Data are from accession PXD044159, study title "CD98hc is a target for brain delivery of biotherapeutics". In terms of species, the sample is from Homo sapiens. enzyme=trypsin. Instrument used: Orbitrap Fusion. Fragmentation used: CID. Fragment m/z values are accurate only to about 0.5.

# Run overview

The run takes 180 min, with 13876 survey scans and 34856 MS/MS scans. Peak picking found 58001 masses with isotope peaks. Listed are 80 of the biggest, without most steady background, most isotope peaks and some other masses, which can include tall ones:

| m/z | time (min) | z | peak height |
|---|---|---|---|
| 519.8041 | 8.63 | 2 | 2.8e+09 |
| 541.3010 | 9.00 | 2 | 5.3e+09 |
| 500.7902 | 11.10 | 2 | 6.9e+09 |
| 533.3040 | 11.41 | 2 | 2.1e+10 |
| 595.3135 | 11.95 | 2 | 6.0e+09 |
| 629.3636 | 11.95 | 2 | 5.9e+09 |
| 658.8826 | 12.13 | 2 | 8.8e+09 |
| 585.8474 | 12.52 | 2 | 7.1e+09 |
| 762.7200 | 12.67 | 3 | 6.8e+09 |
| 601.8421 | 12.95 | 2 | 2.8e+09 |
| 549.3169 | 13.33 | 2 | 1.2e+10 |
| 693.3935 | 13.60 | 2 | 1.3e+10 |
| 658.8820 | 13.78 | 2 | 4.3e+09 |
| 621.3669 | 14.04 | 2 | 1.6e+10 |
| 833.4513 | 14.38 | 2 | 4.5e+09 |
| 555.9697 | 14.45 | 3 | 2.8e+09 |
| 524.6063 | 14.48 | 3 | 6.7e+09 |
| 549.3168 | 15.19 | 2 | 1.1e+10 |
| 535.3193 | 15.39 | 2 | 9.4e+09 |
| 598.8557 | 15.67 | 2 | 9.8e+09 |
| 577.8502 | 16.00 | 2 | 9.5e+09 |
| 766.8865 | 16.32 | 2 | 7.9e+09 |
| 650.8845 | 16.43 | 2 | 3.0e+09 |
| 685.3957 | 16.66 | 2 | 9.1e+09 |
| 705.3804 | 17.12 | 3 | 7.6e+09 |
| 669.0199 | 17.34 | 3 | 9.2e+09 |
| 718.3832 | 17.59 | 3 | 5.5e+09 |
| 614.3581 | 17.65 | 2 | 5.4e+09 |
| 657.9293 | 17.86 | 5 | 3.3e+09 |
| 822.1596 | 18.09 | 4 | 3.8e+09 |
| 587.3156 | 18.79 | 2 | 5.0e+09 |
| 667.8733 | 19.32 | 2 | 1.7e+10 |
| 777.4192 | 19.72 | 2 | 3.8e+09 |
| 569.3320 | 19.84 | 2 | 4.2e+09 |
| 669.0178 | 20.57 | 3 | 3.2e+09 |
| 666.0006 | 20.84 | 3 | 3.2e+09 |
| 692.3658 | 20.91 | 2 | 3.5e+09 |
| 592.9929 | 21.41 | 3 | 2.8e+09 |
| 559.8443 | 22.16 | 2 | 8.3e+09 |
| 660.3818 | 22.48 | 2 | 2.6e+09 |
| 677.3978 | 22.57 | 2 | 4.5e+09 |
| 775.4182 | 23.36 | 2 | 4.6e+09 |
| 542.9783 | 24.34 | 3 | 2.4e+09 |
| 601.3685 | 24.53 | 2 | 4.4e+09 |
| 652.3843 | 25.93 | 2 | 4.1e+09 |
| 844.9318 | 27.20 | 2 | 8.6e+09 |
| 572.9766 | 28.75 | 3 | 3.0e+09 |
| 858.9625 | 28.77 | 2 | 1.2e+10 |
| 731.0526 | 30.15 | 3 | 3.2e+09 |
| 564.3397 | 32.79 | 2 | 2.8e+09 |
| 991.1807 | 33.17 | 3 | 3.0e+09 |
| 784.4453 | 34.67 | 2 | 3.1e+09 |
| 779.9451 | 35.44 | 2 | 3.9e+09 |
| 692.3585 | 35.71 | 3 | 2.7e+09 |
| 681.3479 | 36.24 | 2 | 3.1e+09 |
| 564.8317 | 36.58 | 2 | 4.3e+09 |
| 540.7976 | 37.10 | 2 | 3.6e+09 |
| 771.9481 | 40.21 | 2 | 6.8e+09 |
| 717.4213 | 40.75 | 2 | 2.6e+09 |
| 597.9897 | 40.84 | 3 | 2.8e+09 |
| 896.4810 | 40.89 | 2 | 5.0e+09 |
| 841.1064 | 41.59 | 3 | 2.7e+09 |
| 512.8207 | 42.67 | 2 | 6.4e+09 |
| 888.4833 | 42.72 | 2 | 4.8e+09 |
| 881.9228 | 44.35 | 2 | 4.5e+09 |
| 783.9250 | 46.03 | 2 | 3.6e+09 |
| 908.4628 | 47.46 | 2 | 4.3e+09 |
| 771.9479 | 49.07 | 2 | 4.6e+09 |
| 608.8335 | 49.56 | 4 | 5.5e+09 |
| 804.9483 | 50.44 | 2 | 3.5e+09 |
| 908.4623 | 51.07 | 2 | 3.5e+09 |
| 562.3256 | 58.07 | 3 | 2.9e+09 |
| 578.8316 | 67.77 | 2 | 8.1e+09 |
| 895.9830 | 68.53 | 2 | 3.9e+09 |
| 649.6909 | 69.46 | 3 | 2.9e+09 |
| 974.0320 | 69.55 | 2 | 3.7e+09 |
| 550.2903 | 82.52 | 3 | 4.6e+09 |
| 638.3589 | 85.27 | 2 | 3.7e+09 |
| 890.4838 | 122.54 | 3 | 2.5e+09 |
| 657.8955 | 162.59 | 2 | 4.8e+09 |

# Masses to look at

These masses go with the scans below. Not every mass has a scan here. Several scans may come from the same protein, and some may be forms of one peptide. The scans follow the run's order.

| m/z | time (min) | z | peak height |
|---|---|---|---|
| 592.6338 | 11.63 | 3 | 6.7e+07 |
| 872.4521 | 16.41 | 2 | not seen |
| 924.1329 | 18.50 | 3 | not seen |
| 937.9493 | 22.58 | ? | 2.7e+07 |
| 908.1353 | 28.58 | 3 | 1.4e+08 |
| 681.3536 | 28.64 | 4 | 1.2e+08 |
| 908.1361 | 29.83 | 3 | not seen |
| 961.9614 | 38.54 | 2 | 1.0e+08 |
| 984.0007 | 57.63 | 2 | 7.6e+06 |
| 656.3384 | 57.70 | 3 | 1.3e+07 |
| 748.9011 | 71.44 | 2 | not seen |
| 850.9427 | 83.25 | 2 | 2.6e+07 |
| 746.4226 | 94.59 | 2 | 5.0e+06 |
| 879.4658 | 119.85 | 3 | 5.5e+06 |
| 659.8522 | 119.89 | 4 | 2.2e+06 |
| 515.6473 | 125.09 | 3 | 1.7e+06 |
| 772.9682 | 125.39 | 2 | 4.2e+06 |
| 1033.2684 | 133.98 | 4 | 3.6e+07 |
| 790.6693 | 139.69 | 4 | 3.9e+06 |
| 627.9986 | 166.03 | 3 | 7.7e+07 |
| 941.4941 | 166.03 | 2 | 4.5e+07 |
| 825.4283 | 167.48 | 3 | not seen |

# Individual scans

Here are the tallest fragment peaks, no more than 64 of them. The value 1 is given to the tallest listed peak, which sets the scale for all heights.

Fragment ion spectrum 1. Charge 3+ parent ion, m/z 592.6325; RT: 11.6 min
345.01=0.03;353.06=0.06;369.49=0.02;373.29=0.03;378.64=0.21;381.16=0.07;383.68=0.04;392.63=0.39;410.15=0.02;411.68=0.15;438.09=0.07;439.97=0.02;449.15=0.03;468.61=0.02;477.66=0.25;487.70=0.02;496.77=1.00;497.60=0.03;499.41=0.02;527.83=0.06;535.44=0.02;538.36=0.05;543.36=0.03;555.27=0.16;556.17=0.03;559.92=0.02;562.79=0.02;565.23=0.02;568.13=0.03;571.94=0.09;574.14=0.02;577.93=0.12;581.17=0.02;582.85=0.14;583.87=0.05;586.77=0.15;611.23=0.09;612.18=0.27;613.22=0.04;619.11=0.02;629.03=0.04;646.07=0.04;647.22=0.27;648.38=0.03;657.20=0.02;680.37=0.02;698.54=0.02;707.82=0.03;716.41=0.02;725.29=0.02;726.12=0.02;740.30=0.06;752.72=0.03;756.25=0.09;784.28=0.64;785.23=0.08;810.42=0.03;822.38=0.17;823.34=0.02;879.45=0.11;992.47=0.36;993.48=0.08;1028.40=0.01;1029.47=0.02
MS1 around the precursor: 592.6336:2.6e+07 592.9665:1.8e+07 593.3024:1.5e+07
Match: [TMT6plex]-DGTSGHP[Oxidation]GPIGP[Oxidation]P[Oxidation]GPR
Assignment confidence: 0.45
Other possibilities: [TMT6plex]-DGTSGHP[Oxidation]GPIGPP[Oxidation]GP[Oxidation]R - 0.30
Positional isomers that this scan does not fully resolve.
Protein: Collagen alpha-1(III) chain (COL3A1, P02461), if the peptide is right
Annotation for the first candidate: y5 (555.27), y6 (612.18), y8 (822.38), y8²⁺ (411.68), y9 (879.45), y10 (992.47), y10²⁺ (496.77), y11²⁺ (565.23), y15²⁺ (716.41), b5 (647.22), b6 (784.28), b6²⁺ (392.63), b7²⁺ (449.15), b8²⁺ (477.66), b10²⁺ (582.85), b11²⁺ (611.23), a6 (756.25), parent-H2O³⁺ (586.77), y5 iso1 (556.17), y6 iso1 (613.22), b5 iso1 (648.38), b6 iso1 (785.23), y8 iso1 (823.34), y10 iso1 (993.48)

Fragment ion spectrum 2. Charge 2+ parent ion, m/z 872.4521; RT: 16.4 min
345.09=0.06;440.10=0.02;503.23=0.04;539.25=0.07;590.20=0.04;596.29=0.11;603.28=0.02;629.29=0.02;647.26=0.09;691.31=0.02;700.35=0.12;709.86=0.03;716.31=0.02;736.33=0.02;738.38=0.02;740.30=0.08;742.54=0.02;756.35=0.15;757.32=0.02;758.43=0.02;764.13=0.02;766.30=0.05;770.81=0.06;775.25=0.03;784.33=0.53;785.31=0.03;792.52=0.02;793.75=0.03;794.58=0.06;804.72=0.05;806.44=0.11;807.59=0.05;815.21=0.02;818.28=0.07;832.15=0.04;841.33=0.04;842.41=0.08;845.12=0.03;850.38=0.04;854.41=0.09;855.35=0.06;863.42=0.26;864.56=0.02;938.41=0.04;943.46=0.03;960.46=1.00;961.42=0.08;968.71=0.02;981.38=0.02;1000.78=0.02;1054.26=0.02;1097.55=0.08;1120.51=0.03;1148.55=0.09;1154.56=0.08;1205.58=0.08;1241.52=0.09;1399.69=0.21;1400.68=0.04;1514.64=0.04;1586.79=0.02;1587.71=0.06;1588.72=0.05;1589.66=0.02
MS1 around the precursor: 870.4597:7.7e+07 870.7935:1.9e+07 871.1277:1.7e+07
Match: [TMT6plex]-DGTSGHPGPIGPP[Oxidation]GPR
Assignment confidence: 0.70
Other possibilities: none
Protein: Collagen alpha-1(III) chain (COL3A1, P02461), if the peptide is right
Annotation: y5 (539.25), y6 (596.29), y8 (806.44), y10 (960.46), y11 (1097.55), y12 (1154.56), y13 (1241.52), y15 (1399.69), y15²⁺ (700.35), b1 (345.09), b3 (503.23), b4 (590.20), b5 (647.26), b6 (784.33), b8 (938.41), b10 (1148.55), b11 (1205.58), y10-NH3 (943.46), b5-H2O (629.29), b6-H2O (766.30), a6 (756.35), a10 (1120.51), b6 iso1 (785.31), y8 iso1 (807.59), y10 iso1 (961.42), y15 iso1 (1400.68)

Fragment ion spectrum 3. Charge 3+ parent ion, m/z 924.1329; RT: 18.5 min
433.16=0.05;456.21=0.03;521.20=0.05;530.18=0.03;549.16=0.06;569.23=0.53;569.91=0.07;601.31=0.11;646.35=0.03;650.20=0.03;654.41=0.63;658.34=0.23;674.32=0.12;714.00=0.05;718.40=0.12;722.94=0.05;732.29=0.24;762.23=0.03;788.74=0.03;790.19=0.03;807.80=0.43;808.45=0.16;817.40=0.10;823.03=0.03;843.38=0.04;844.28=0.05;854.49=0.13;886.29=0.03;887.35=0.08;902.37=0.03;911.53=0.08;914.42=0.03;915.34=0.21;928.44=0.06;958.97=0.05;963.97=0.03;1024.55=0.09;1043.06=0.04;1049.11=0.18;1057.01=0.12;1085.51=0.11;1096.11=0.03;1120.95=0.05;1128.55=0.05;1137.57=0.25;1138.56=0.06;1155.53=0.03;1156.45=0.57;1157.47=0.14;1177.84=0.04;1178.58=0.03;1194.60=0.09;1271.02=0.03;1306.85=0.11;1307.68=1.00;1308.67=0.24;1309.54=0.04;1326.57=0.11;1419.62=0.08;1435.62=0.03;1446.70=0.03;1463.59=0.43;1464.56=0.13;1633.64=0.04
Match: [TMT6plex]-GENGSP[Oxidation]GAP[Oxidation]GAP[Oxidation]GHP[Oxidation]GP[Oxidation]P[Oxidation]GPVGPAGK[TMT6plex]
Assignment confidence: 0.75
Other possibilities: none
Protein: Collagen alpha-1(III) chain (COL3A1, P02461), if the peptide is right
Annotation: y2 (433.16), y4 (601.31), y5 (658.34), y7 (854.49), y8 (911.53), y8²⁺ (456.21), y9 (1024.55), y10 (1137.57), y11 (1194.60), y12 (1307.68), y12²⁺ (654.41), y15²⁺ (807.80), y16²⁺ (843.38), y18²⁺ (928.44), y19²⁺ (963.97), y21²⁺ (1049.11), y23²⁺ (1120.95), b3 (530.18), b5 (674.32), b7 (844.28), b8 (915.34), b11 (1156.45), b13 (1326.57), b14 (1463.59), b14²⁺ (732.29), b15²⁺ (788.74), b16 (1633.64), b16²⁺ (817.40), b19²⁺ (958.97), b21²⁺ (1057.01), a8 (887.35), b4-H2O or y10²⁺ (569.23), b10 or b22²⁺ (1085.51), b11 iso1 (1157.47), y12 iso1 (1308.67), b14 iso1 (1464.56)

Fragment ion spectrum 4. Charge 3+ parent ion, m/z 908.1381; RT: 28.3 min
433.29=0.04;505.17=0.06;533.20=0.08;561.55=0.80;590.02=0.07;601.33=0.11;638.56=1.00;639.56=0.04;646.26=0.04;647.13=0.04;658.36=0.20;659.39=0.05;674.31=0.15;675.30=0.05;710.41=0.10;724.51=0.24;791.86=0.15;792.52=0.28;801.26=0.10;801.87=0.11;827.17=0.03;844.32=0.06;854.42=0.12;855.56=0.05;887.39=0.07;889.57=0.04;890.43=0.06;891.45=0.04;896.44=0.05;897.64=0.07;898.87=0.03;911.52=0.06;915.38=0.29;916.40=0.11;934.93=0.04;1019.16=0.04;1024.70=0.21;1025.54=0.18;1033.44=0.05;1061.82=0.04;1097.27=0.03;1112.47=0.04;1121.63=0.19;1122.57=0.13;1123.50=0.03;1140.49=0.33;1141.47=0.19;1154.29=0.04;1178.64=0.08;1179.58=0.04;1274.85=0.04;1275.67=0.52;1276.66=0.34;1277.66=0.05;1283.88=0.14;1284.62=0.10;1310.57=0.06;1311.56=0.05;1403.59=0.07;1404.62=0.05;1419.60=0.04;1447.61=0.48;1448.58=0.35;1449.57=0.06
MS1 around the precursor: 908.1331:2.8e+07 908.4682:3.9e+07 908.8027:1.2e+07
Match: [TMT6plex]-GENGSP[Oxidation]GAPGAP[Oxidation]GHPGPP[Oxidation]GPVGPAGK[TMT6plex]
Assignment confidence: 0.70
Other possibilities: none
Protein: Collagen alpha-1(III) chain (COL3A1, P02461), if the peptide is right
Annotation: y2 (433.29), y4 (601.33), y5 (658.36), y7 (854.42), y8 (911.52), y10 (1121.63), y10²⁺ (561.55), y11 (1178.64), y12 (1275.67), y12²⁺ (638.56), y15²⁺ (791.86), y23²⁺ (1097.27), b5 (674.31), b7 (844.32), b8 (915.38), b11 (1140.49), b13 (1310.57), b14 (1447.61), b14²⁺ (724.51), b16²⁺ (801.87), b19²⁺ (934.93), a8 (887.39), a11 (1112.47), y5 iso1 (659.39), b5 iso1 (675.30), y7 iso1 (855.56), b8 iso1 (916.40), y10 iso1 (1122.57), b11 iso1 (1141.47), y11 iso1 (1179.58), y12 iso1 (1276.66), b13 iso1 (1311.56), b14 iso1 (1448.58)

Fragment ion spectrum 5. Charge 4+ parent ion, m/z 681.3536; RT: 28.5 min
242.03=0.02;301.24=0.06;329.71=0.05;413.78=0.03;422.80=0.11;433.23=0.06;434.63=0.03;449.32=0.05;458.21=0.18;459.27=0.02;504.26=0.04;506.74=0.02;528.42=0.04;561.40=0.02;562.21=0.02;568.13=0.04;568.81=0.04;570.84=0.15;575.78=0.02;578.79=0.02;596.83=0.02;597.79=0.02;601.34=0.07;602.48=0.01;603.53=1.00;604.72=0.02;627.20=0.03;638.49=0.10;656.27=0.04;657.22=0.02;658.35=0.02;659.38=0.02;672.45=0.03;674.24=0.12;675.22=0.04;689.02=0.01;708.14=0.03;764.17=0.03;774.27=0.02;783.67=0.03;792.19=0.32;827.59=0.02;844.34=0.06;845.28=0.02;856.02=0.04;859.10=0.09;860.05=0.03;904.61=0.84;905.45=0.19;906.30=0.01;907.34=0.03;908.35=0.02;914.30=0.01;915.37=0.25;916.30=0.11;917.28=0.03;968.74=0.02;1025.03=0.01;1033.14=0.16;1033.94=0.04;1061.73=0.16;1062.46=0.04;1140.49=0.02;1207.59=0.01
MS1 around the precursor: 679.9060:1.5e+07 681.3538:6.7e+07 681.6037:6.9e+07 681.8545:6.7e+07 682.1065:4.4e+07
Match: [TMT6plex]-GENGSP[Oxidation]GAPGAP[Oxidation]GHPGPP[Oxidation]GPVGPAGK[TMT6plex]
Assignment confidence: 0.35
Other possibilities: [TMT6plex]-GENGSP[Oxidation]GAPGAP[Oxidation]GHP[Oxidation]GPPGPVGPAGK[TMT6plex] - 0.20; [TMT6plex]-GENGSP[Oxidation]GAPGAPGHP[Oxidation]GPP[Oxidation]GPVGPAGK[TMT6plex] - 0.10; [TMT6plex]-GENGSP[Oxidation]GAPGAP[Oxidation]GHPGP[Oxidation]PGPVGPAGK[TMT6plex] - 0.05
Positional isomers that this scan does not fully resolve.
Protein: Collagen alpha-1(III) chain (COL3A1, P02461), if the peptide is right
Annotation for the first candidate: y2 (433.23), y3 (504.26), y4 (601.34), y4²⁺ (301.24), y5 (658.35), y5²⁺ (329.71), y10²⁺ (561.40), y12²⁺ (638.49), y15²⁺ (792.19), y17²⁺ (856.02), y18²⁺ (904.61), y18³⁺ (603.53), b5 (674.24), b7 (844.34), b7²⁺ (422.80), b8 (915.37), b8²⁺ (458.21), b11 (1140.49), b21²⁺ (1033.14), b22²⁺ (1061.73), b11²⁺ or y17³⁺ (570.84), y4 iso1 (602.48), b5 iso1 (675.22), b7 iso1 (845.28), b8 iso1 (916.30)

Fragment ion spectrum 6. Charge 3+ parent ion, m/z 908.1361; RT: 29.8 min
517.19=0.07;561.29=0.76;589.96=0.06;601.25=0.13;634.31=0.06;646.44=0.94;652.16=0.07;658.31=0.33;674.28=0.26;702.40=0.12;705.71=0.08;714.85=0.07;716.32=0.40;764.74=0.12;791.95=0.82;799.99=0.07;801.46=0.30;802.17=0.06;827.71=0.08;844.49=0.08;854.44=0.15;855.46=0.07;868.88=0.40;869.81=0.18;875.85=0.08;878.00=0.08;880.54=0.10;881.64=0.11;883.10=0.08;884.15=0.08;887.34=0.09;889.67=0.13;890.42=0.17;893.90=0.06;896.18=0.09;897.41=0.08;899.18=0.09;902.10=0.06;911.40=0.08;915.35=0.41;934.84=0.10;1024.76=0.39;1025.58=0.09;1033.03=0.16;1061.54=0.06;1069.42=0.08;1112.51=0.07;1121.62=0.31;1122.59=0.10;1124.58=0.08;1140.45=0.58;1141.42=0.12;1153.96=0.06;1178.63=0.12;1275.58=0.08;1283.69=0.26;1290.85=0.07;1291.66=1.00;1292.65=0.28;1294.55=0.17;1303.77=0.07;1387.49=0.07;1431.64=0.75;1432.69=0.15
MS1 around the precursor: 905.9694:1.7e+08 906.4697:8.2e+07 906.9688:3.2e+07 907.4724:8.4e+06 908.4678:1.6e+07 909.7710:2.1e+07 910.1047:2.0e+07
Match: [TMT6plex]-GENGSP[Oxidation]GAPGAPGHP[Oxidation]GPP[Oxidation]GPVGPAGK[TMT6plex]
Assignment confidence: 0.65
Other possibilities: none
Protein: Collagen alpha-1(III) chain (COL3A1, P02461), if the peptide is right
Annotation: y4 (601.25), y5 (658.31), y7 (854.44), y8 (911.40), y10 (1121.62), y10²⁺ (561.29), y11 (1178.63), y11²⁺ (589.96), y12 (1291.66), y13²⁺ (714.85), y15²⁺ (791.95), y16²⁺ (827.71), y24²⁺ (1153.96), b5 (674.28), b8 (915.35), b10 (1069.42), b11 (1140.45), b13 (1294.55), b14 (1431.64), b14²⁺ (716.32), b16²⁺ (801.46), b19²⁺ (934.84), b21²⁺ (1033.03), b22²⁺ (1061.54), a8 (887.34), a11 (1112.51), y12²⁺ or y20³⁺ (646.44), y21²⁺ or y9 (1024.76), parent-H2O³⁺ (902.10), y7 iso1 (855.46), y10 iso1 (1122.59), b11 iso1 (1141.42), y12 iso1 (1292.65), b14 iso1 (1432.69)

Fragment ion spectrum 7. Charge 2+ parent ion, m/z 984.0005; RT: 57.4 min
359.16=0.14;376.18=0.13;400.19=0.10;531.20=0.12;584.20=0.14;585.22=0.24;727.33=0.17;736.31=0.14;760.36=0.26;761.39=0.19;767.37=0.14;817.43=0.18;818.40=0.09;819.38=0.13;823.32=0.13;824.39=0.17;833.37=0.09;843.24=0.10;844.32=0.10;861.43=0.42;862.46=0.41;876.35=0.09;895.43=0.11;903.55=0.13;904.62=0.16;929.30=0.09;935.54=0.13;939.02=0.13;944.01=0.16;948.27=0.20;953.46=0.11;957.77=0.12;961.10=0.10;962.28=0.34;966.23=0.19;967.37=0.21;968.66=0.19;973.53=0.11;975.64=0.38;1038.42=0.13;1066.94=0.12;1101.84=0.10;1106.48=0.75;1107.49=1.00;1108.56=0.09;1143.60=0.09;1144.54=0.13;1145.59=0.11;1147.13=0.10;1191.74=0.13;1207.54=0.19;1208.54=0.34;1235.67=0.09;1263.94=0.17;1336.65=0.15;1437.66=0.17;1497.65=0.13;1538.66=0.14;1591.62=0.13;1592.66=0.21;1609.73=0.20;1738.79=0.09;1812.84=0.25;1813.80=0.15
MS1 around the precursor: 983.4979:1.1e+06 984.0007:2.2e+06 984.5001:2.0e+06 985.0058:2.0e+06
Match: [TMT6plex]-EATTQTPWSC[Carbamidomethyl]AEK[TMT6plex]
Assignment confidence: 0.99
Other possibilities: none
Protein: KN motif and ankyrin repeat domain-containing protein 3 (KANK3, Q6NY19)
Annotation: y1 (376.18), y4 (736.31), y5 (823.32), y7 (1106.48), y8 (1207.54), b1 (359.16), b3 (531.20), b5 (760.36), b6 (861.43), b8 (1144.54), b12 (1591.62), b6-NH3 (844.32), b8 iso1 (1145.59)

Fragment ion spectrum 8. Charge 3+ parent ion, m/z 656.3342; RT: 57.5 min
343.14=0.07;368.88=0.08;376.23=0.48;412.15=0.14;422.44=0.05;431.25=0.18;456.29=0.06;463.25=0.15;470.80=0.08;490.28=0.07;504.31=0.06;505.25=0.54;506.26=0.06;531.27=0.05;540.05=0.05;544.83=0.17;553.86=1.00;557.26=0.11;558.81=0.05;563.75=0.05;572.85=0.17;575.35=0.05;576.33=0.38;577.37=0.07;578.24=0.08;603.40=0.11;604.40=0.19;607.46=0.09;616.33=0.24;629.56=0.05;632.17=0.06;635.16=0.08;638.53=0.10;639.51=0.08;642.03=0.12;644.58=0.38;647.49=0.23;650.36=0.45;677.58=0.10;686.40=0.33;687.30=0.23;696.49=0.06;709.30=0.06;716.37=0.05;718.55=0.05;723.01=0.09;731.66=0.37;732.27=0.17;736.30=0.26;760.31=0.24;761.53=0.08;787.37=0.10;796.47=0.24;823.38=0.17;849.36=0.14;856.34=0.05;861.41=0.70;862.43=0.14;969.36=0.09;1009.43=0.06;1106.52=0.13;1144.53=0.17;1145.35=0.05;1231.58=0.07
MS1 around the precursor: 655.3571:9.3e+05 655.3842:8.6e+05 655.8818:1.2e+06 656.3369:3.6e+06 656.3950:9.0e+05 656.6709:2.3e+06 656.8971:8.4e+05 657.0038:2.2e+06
Same neutral mass as scan 7, in a different charge state and at about the same time. Recurring here: that scan's b3, b5, b6, b8, y1, y4, y5 and y7.
Match: [TMT6plex]-EATTQTPWSC[Carbamidomethyl]AEK[TMT6plex]
Assignment confidence: 0.99
Other possibilities: none
Protein: KN motif and ankyrin repeat domain-containing protein 3 (KANK3, Q6NY19)
Annotation: y1 (376.23), y2 (505.25), y3 (576.33), y4 (736.30), y4²⁺ (368.88), y5 (823.38), y6 (1009.43), y7 (1106.52), y7²⁺ (553.86), y8²⁺ (604.40), b3 (531.27), b4 (632.17), b5 (760.31), b6 (861.41), b6²⁺ (431.25), b8 (1144.53), b8²⁺ (572.85), b9 (1231.58), b9²⁺ (616.33), b10²⁺ (696.49), b11²⁺ (731.66), b12²⁺ (796.47), y7-H2O²⁺ (544.83), b7-H2O²⁺ (470.80), b8-H2O²⁺ (563.75), b9-H2O²⁺ (607.46), b11-H2O²⁺ (723.01), b12-H2O²⁺ (787.37), b2-H2O or y5²⁺ (412.15), parent-H2O³⁺ (650.36), y2 iso1 (506.26), y3 iso1 (577.37), b6 iso1 (862.43), b8 iso1 (1145.35)

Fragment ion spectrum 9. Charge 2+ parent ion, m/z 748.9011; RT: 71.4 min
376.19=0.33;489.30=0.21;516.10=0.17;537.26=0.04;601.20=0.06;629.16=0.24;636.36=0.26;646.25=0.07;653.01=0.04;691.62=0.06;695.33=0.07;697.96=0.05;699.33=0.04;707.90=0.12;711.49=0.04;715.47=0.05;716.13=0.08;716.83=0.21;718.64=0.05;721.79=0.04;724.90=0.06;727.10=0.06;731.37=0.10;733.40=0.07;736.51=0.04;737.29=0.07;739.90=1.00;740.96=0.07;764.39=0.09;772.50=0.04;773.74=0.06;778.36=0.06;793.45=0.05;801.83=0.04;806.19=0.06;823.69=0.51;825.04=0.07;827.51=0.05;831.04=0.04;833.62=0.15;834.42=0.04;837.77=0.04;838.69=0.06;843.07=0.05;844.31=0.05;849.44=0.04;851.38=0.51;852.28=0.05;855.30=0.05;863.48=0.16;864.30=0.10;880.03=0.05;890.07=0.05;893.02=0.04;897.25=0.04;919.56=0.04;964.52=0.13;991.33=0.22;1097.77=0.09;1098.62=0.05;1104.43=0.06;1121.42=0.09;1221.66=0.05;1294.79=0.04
Match: QM[Oxidation]EQISQFLK[TMT6plex]
Assignment confidence: 0.99
Other possibilities: none
Protein: Transgelin-3 (TAGLN3, Q9UI15)
Annotation: y1 (376.19), y2 (489.30), y3 (636.36), y4 (764.39), y5 (851.38), y6 (964.52), y8 (1221.66), b5 (646.25), b9 (1121.42), b4-NH3 (516.10), b5-NH3 (629.16), b6-NH3 (716.13), b7-NH3 (844.31), b8-NH3 (991.33), b9-NH3 (1104.43), parent-H2O²⁺ (739.90), y5 iso1 (852.28)

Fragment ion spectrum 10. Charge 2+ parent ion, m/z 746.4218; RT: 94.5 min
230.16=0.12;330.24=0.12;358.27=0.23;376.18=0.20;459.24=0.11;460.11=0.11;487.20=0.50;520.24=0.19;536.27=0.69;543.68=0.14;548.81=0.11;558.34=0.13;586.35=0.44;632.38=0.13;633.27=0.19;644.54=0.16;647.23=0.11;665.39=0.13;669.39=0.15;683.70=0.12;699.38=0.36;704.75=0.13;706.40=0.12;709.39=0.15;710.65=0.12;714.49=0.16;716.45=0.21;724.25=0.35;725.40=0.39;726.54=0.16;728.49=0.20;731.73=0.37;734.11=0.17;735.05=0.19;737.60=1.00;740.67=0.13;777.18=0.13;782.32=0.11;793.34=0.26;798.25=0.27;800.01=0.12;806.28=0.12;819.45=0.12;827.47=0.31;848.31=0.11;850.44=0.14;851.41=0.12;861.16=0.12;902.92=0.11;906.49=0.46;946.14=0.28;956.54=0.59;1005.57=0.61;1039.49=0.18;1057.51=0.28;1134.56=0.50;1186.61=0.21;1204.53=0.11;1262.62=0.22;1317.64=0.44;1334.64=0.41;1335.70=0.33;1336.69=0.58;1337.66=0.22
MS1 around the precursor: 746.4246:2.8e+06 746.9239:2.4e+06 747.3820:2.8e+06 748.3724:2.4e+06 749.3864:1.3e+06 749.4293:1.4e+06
Match: [TMT6plex]-QEVLQETFIR
Assignment confidence: 0.99
Other possibilities: none
Protein: DmX-like protein 2 (DMXL2, Q8TDJ6)
Annotation: y4 (536.27), y5 (665.39), y6 (793.34), y7 (906.49), y8 (1005.57), y9 (1134.56), b1 (358.27), b2 (487.20), b3 (586.35), b4 (699.38), b5 (827.47), b6 (956.54), b7 (1057.51), b8 (1204.53), b9 (1317.64), b7-H2O (1039.49), b8-H2O (1186.61), a1 (330.24), a2 (459.24), a3 (558.34), parent-H2O²⁺ (737.60)

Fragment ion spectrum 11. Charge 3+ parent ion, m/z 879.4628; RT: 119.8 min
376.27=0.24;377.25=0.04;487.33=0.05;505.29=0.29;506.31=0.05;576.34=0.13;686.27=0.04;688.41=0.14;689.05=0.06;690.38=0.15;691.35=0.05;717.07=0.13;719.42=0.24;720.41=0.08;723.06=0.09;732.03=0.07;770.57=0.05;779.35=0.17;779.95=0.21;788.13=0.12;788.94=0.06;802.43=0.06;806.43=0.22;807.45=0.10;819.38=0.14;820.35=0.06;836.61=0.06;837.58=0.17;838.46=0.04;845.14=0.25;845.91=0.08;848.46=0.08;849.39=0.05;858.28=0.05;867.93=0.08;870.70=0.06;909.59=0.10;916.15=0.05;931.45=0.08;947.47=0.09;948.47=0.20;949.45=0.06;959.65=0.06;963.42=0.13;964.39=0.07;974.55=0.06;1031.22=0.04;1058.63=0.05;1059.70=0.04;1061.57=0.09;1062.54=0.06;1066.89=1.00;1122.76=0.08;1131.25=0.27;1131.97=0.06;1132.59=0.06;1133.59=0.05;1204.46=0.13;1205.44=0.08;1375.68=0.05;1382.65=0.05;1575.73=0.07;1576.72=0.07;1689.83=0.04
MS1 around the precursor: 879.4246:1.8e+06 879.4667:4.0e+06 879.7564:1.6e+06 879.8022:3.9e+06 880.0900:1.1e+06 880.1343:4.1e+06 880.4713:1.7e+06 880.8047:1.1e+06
Match: [TMT6plex]-TQFLSPTQNESLLEENAEK[TMT6plex]
Assignment confidence: 0.99
Other possibilities: none
Protein: AP-3 complex subunit beta-2 (AP3B2, Q13367)
Annotation: y1 (376.27), y2 (505.29), y3 (576.34), y4 (690.38), y5 (819.38), y6 (948.47), y7 (1061.57), y13²⁺ (867.93), y14²⁺ (916.15), y15²⁺ (959.65), b4 (719.42), b5 (806.43), b8 (1132.59), b10 (1375.68), b10²⁺ (688.41), b11²⁺ (732.03), b12 (1575.73), b13²⁺ (845.14), b14²⁺ (909.59), b16²⁺ (1031.22), b17²⁺ (1066.89), b18²⁺ (1131.25), y2-H2O (487.33), y5-NH3 (802.43), y6-NH3 (931.45), b11-H2O²⁺ (723.06), b12-H2O²⁺ (779.35), y1 iso1 (377.25), y2 iso1 (506.31), y4 iso1 (691.35), b4 iso1 (720.41), b5 iso1 (807.45), y5 iso1 (820.35), y6 iso1 (949.45), y7 iso1 (1062.54), b8 iso1 (1133.59), b12 iso1 (1576.72)

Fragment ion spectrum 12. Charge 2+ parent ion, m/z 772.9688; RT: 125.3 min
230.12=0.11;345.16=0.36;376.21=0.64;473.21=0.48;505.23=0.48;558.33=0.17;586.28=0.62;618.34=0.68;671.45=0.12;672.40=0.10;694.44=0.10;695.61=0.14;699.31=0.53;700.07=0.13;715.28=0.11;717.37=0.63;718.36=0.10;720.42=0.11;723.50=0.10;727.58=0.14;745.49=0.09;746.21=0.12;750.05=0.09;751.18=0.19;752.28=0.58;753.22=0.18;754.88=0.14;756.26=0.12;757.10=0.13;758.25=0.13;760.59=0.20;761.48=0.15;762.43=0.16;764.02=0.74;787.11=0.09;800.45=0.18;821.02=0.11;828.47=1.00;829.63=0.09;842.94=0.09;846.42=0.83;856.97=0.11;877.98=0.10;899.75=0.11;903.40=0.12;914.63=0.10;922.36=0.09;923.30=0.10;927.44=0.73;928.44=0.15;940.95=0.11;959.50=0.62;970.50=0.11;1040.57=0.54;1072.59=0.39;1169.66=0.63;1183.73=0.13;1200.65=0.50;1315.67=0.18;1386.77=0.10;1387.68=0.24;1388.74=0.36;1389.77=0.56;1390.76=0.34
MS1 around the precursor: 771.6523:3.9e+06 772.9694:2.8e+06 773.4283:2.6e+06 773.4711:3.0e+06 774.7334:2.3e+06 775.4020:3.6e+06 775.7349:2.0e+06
Match: [TMT6plex]-DQLIEVIEK[TMT6plex]
Assignment confidence: 0.99
Other possibilities: none
Protein: AP-3 complex subunit beta-2 (AP3B2, Q13367)
Annotation: y1 (376.21), y2 (505.23), y3 (618.34), y4 (717.37), y5 (846.42), y6 (959.50), y7 (1072.59), y8 (1200.65), b1 (345.16), b2 (473.21), b3 (586.28), b4 (699.31), b5 (828.47), b6 (927.44), b7 (1040.57), b8 (1169.66), a3 (558.33), parent-H2O²⁺ (764.02), y4 iso1 (718.36), b5 iso1 (829.63), b6 iso1 (928.44)

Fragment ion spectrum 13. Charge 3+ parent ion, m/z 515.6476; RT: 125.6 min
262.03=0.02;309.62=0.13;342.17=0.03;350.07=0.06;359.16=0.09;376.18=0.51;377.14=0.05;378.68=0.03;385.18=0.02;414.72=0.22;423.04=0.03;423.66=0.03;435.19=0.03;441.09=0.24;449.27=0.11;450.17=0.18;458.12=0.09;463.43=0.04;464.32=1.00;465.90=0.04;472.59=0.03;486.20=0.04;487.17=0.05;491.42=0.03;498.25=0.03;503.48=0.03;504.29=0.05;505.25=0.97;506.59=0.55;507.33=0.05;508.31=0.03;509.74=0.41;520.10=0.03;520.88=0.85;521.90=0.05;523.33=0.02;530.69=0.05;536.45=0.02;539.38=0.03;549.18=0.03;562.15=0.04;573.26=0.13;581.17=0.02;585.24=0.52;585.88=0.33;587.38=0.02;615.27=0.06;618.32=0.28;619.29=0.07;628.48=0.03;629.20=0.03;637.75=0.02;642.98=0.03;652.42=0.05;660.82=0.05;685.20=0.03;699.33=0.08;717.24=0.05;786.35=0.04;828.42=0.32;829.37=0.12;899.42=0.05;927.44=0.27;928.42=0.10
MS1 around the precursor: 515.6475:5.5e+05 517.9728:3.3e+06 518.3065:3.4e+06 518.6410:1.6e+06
Same neutral mass as scan 12, at another charge and at about the same time. Shared peaks include scan 12's b4, b5, b6, y1, y2 and y3.
Match: [TMT6plex]-DQLIEVIEK[TMT6plex]
Assignment confidence: 0.99
Other possibilities: none
Protein: AP-3 complex subunit beta-2 (AP3B2, Q13367)
Annotation: y1 (376.18), y2 (505.25), y3 (618.32), y3²⁺ (309.62), y5²⁺ (423.66), b4 (699.33), b5 (828.42), b6 (927.44), b6²⁺ (464.32), b7²⁺ (520.88), b8²⁺ (585.24), y4²⁺ or y1-NH3 (359.16), b5²⁺ or y5-H2O²⁺ (414.72), parent-H2O³⁺ (509.74), y1 iso1 (377.14), y3 iso1 (619.29), b5 iso1 (829.37), b6 iso1 (928.42)

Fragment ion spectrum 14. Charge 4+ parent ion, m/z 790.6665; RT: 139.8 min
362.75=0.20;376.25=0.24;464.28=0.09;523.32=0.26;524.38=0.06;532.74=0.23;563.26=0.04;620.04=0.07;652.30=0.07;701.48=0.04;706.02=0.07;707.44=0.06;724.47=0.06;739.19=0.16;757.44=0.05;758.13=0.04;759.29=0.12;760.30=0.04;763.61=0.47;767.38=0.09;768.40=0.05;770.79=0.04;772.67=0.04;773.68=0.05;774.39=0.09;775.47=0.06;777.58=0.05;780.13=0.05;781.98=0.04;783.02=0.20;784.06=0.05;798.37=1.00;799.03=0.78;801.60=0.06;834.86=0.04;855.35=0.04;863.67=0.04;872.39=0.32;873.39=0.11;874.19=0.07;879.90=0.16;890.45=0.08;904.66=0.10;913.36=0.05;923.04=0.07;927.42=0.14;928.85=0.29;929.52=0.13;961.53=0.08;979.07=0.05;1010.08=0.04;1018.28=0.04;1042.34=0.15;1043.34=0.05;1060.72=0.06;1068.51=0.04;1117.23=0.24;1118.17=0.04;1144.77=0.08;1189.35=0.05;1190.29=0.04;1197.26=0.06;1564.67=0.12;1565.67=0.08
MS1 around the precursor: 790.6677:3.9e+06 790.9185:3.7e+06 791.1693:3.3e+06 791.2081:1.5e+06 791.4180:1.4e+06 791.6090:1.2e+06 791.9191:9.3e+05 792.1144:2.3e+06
Match: not identified

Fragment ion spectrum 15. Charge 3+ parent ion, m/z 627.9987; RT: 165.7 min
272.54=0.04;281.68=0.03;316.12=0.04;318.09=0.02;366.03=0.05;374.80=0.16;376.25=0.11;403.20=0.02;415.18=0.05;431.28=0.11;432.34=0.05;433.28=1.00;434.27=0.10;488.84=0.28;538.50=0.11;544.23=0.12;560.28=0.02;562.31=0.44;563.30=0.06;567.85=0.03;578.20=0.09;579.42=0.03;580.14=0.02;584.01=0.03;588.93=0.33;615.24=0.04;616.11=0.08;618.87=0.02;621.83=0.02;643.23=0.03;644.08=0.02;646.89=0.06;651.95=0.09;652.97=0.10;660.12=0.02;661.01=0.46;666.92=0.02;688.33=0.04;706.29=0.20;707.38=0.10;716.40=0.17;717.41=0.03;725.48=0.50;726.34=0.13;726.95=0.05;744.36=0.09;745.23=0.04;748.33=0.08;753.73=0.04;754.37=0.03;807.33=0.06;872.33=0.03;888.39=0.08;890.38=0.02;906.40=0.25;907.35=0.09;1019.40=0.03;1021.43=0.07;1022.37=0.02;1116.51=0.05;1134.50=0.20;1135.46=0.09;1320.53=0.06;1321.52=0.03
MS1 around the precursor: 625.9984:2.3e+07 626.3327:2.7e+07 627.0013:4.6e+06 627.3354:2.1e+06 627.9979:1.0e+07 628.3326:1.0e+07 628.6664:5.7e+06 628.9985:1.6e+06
Match: TTDIFQTVDLWEGK[TMT6plex]
Assignment confidence: 0.99
Other possibilities: none
Protein: Transgelin-3 (TAGLN3, Q9UI15) (or a close relative)
Annotation: y1 (376.25), y2 (433.28), y3 (562.31), y3²⁺ (281.68), y4 (748.33), y4²⁺ (374.80), y6²⁺ (488.84), y7²⁺ (538.50), y8²⁺ (588.93), y9²⁺ (652.97), b3 (318.09), b5 (578.20), b6 (706.29), b7 (807.33), b8 (906.40), b9 (1021.43), b10 (1134.50), b10²⁺ (567.85), b11 (1320.53), b11²⁺ (661.01), b12²⁺ (725.48), b13²⁺ (753.73), y3-H2O (544.23), b5-H2O (560.28), b6-H2O (688.33), b8-H2O (888.39), b10-H2O (1116.51), b11-H2O²⁺ (651.95), b12-H2O²⁺ (716.40), a4 (403.20), y5²⁺ or b4 (431.28), y2 iso1 (434.27), y3 iso1 (563.30), b6 iso1 (707.38), b8 iso1 (907.35), b9 iso1 (1022.37), b10 iso1 (1135.46), b11 iso1 (1321.52)

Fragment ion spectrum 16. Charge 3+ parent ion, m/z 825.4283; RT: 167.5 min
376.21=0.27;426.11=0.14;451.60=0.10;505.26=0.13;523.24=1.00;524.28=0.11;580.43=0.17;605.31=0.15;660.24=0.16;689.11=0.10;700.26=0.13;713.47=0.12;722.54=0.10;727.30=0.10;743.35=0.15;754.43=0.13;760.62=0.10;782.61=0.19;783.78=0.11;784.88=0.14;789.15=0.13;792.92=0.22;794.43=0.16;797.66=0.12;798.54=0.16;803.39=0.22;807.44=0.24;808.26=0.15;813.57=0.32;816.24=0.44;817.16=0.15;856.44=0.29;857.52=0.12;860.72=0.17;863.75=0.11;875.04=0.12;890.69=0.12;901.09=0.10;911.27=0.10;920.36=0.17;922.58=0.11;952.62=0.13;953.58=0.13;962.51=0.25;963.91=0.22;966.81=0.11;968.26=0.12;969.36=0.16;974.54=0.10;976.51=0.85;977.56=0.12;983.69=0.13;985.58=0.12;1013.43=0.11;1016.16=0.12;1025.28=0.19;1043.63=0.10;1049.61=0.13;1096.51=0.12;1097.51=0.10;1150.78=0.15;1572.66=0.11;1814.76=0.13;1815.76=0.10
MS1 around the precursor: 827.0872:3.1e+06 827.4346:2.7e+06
Match: [TMT6plex]-VDWIILQC[Carbamidomethyl]AEDIEHPPPGR
Assignment confidence: 0.99
Other possibilities: none
Protein: Transgelin-3 (TAGLN3, Q9UI15)
Annotation: y4 (426.11), y5 (523.24), y6 (660.24), y12²⁺ (689.11), b4 (743.35), b5 (856.44), b11 (1572.66), b13 (1814.76), b14²⁺ (976.51), b15²⁺ (1025.28), b18²⁺ (1150.78), y5-H2O (505.26), y17²⁺ or b15-H2O²⁺ (1016.16), y5 iso1 (524.28), b5 iso1 (857.52), b13 iso1 (1815.76)

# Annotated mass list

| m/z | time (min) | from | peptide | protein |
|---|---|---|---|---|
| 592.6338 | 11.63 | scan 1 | [TMT6plex]-DGTSGHP[Oxidation]GPIGP[Oxidation]P[Oxidation]GPR (only a guess) | COL3A1, if the peptide is right |
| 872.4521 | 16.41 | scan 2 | [TMT6plex]-DGTSGHPGPIGPP[Oxidation]GPR (uncertain) | COL3A1, if the peptide is right |
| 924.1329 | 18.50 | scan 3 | [TMT6plex]-GENGSP[Oxidation]GAP[Oxidation]GAP[Oxidation]GHP[Oxidation]GP[Oxidation]P[Oxidation]GPVGPAGK[TMT6plex] (uncertain) | COL3A1, if the peptide is right |
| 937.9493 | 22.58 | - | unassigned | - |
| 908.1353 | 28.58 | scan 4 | [TMT6plex]-GENGSP[Oxidation]GAPGAP[Oxidation]GHPGPP[Oxidation]GPVGPAGK[TMT6plex] (uncertain) | COL3A1, if the peptide is right |
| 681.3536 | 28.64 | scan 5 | [TMT6plex]-GENGSP[Oxidation]GAPGAP[Oxidation]GHPGPP[Oxidation]GPVGPAGK[TMT6plex] (only a guess) | COL3A1, if the peptide is right |
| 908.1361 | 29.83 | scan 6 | [TMT6plex]-GENGSP[Oxidation]GAPGAPGHP[Oxidation]GPP[Oxidation]GPVGPAGK[TMT6plex] (uncertain) | COL3A1, if the peptide is right |
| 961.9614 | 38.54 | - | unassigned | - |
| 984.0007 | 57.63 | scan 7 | [TMT6plex]-EATTQTPWSC[Carbamidomethyl]AEK[TMT6plex] | KANK3 |
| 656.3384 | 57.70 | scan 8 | [TMT6plex]-EATTQTPWSC[Carbamidomethyl]AEK[TMT6plex] | KANK3 |
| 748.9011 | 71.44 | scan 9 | QM[Oxidation]EQISQFLK[TMT6plex] | TAGLN3 |
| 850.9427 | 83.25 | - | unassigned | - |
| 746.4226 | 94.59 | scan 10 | [TMT6plex]-QEVLQETFIR | DMXL2 |
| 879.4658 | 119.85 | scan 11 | [TMT6plex]-TQFLSPTQNESLLEENAEK[TMT6plex] | AP3B2 |
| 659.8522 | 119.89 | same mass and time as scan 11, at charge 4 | [TMT6plex]-TQFLSPTQNESLLEENAEK[TMT6plex] | AP3B2 |
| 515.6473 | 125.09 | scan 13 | [TMT6plex]-DQLIEVIEK[TMT6plex] | AP3B2 |
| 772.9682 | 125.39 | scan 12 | [TMT6plex]-DQLIEVIEK[TMT6plex] | AP3B2 |
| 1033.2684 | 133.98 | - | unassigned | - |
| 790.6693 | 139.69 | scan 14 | unassigned | - |
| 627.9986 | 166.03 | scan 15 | TTDIFQTVDLWEGK[TMT6plex] | TAGLN3 (or a close relative) |
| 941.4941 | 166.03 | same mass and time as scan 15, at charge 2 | TTDIFQTVDLWEGK[TMT6plex] | TAGLN3 (or a close relative) |
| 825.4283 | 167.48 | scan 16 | [TMT6plex]-VDWIILQC[Carbamidomethyl]AEDIEHPPPGR | TAGLN3 |

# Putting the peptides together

- Scans 9, 15 and 16: 3 peptides of Transgelin-3 (TAGLN3, Q9UI15). These scans cover residues 31-49, 89-98 and 107-120 of its 199 residues. 1 of the peptides could also come from a close relative.
- Scans 11, 12 and 13: 2 peptides of AP-3 complex subunit beta-2 (AP3B2, Q13367). These scans cover residues 181-189 and 249-267 of its 1082 residues.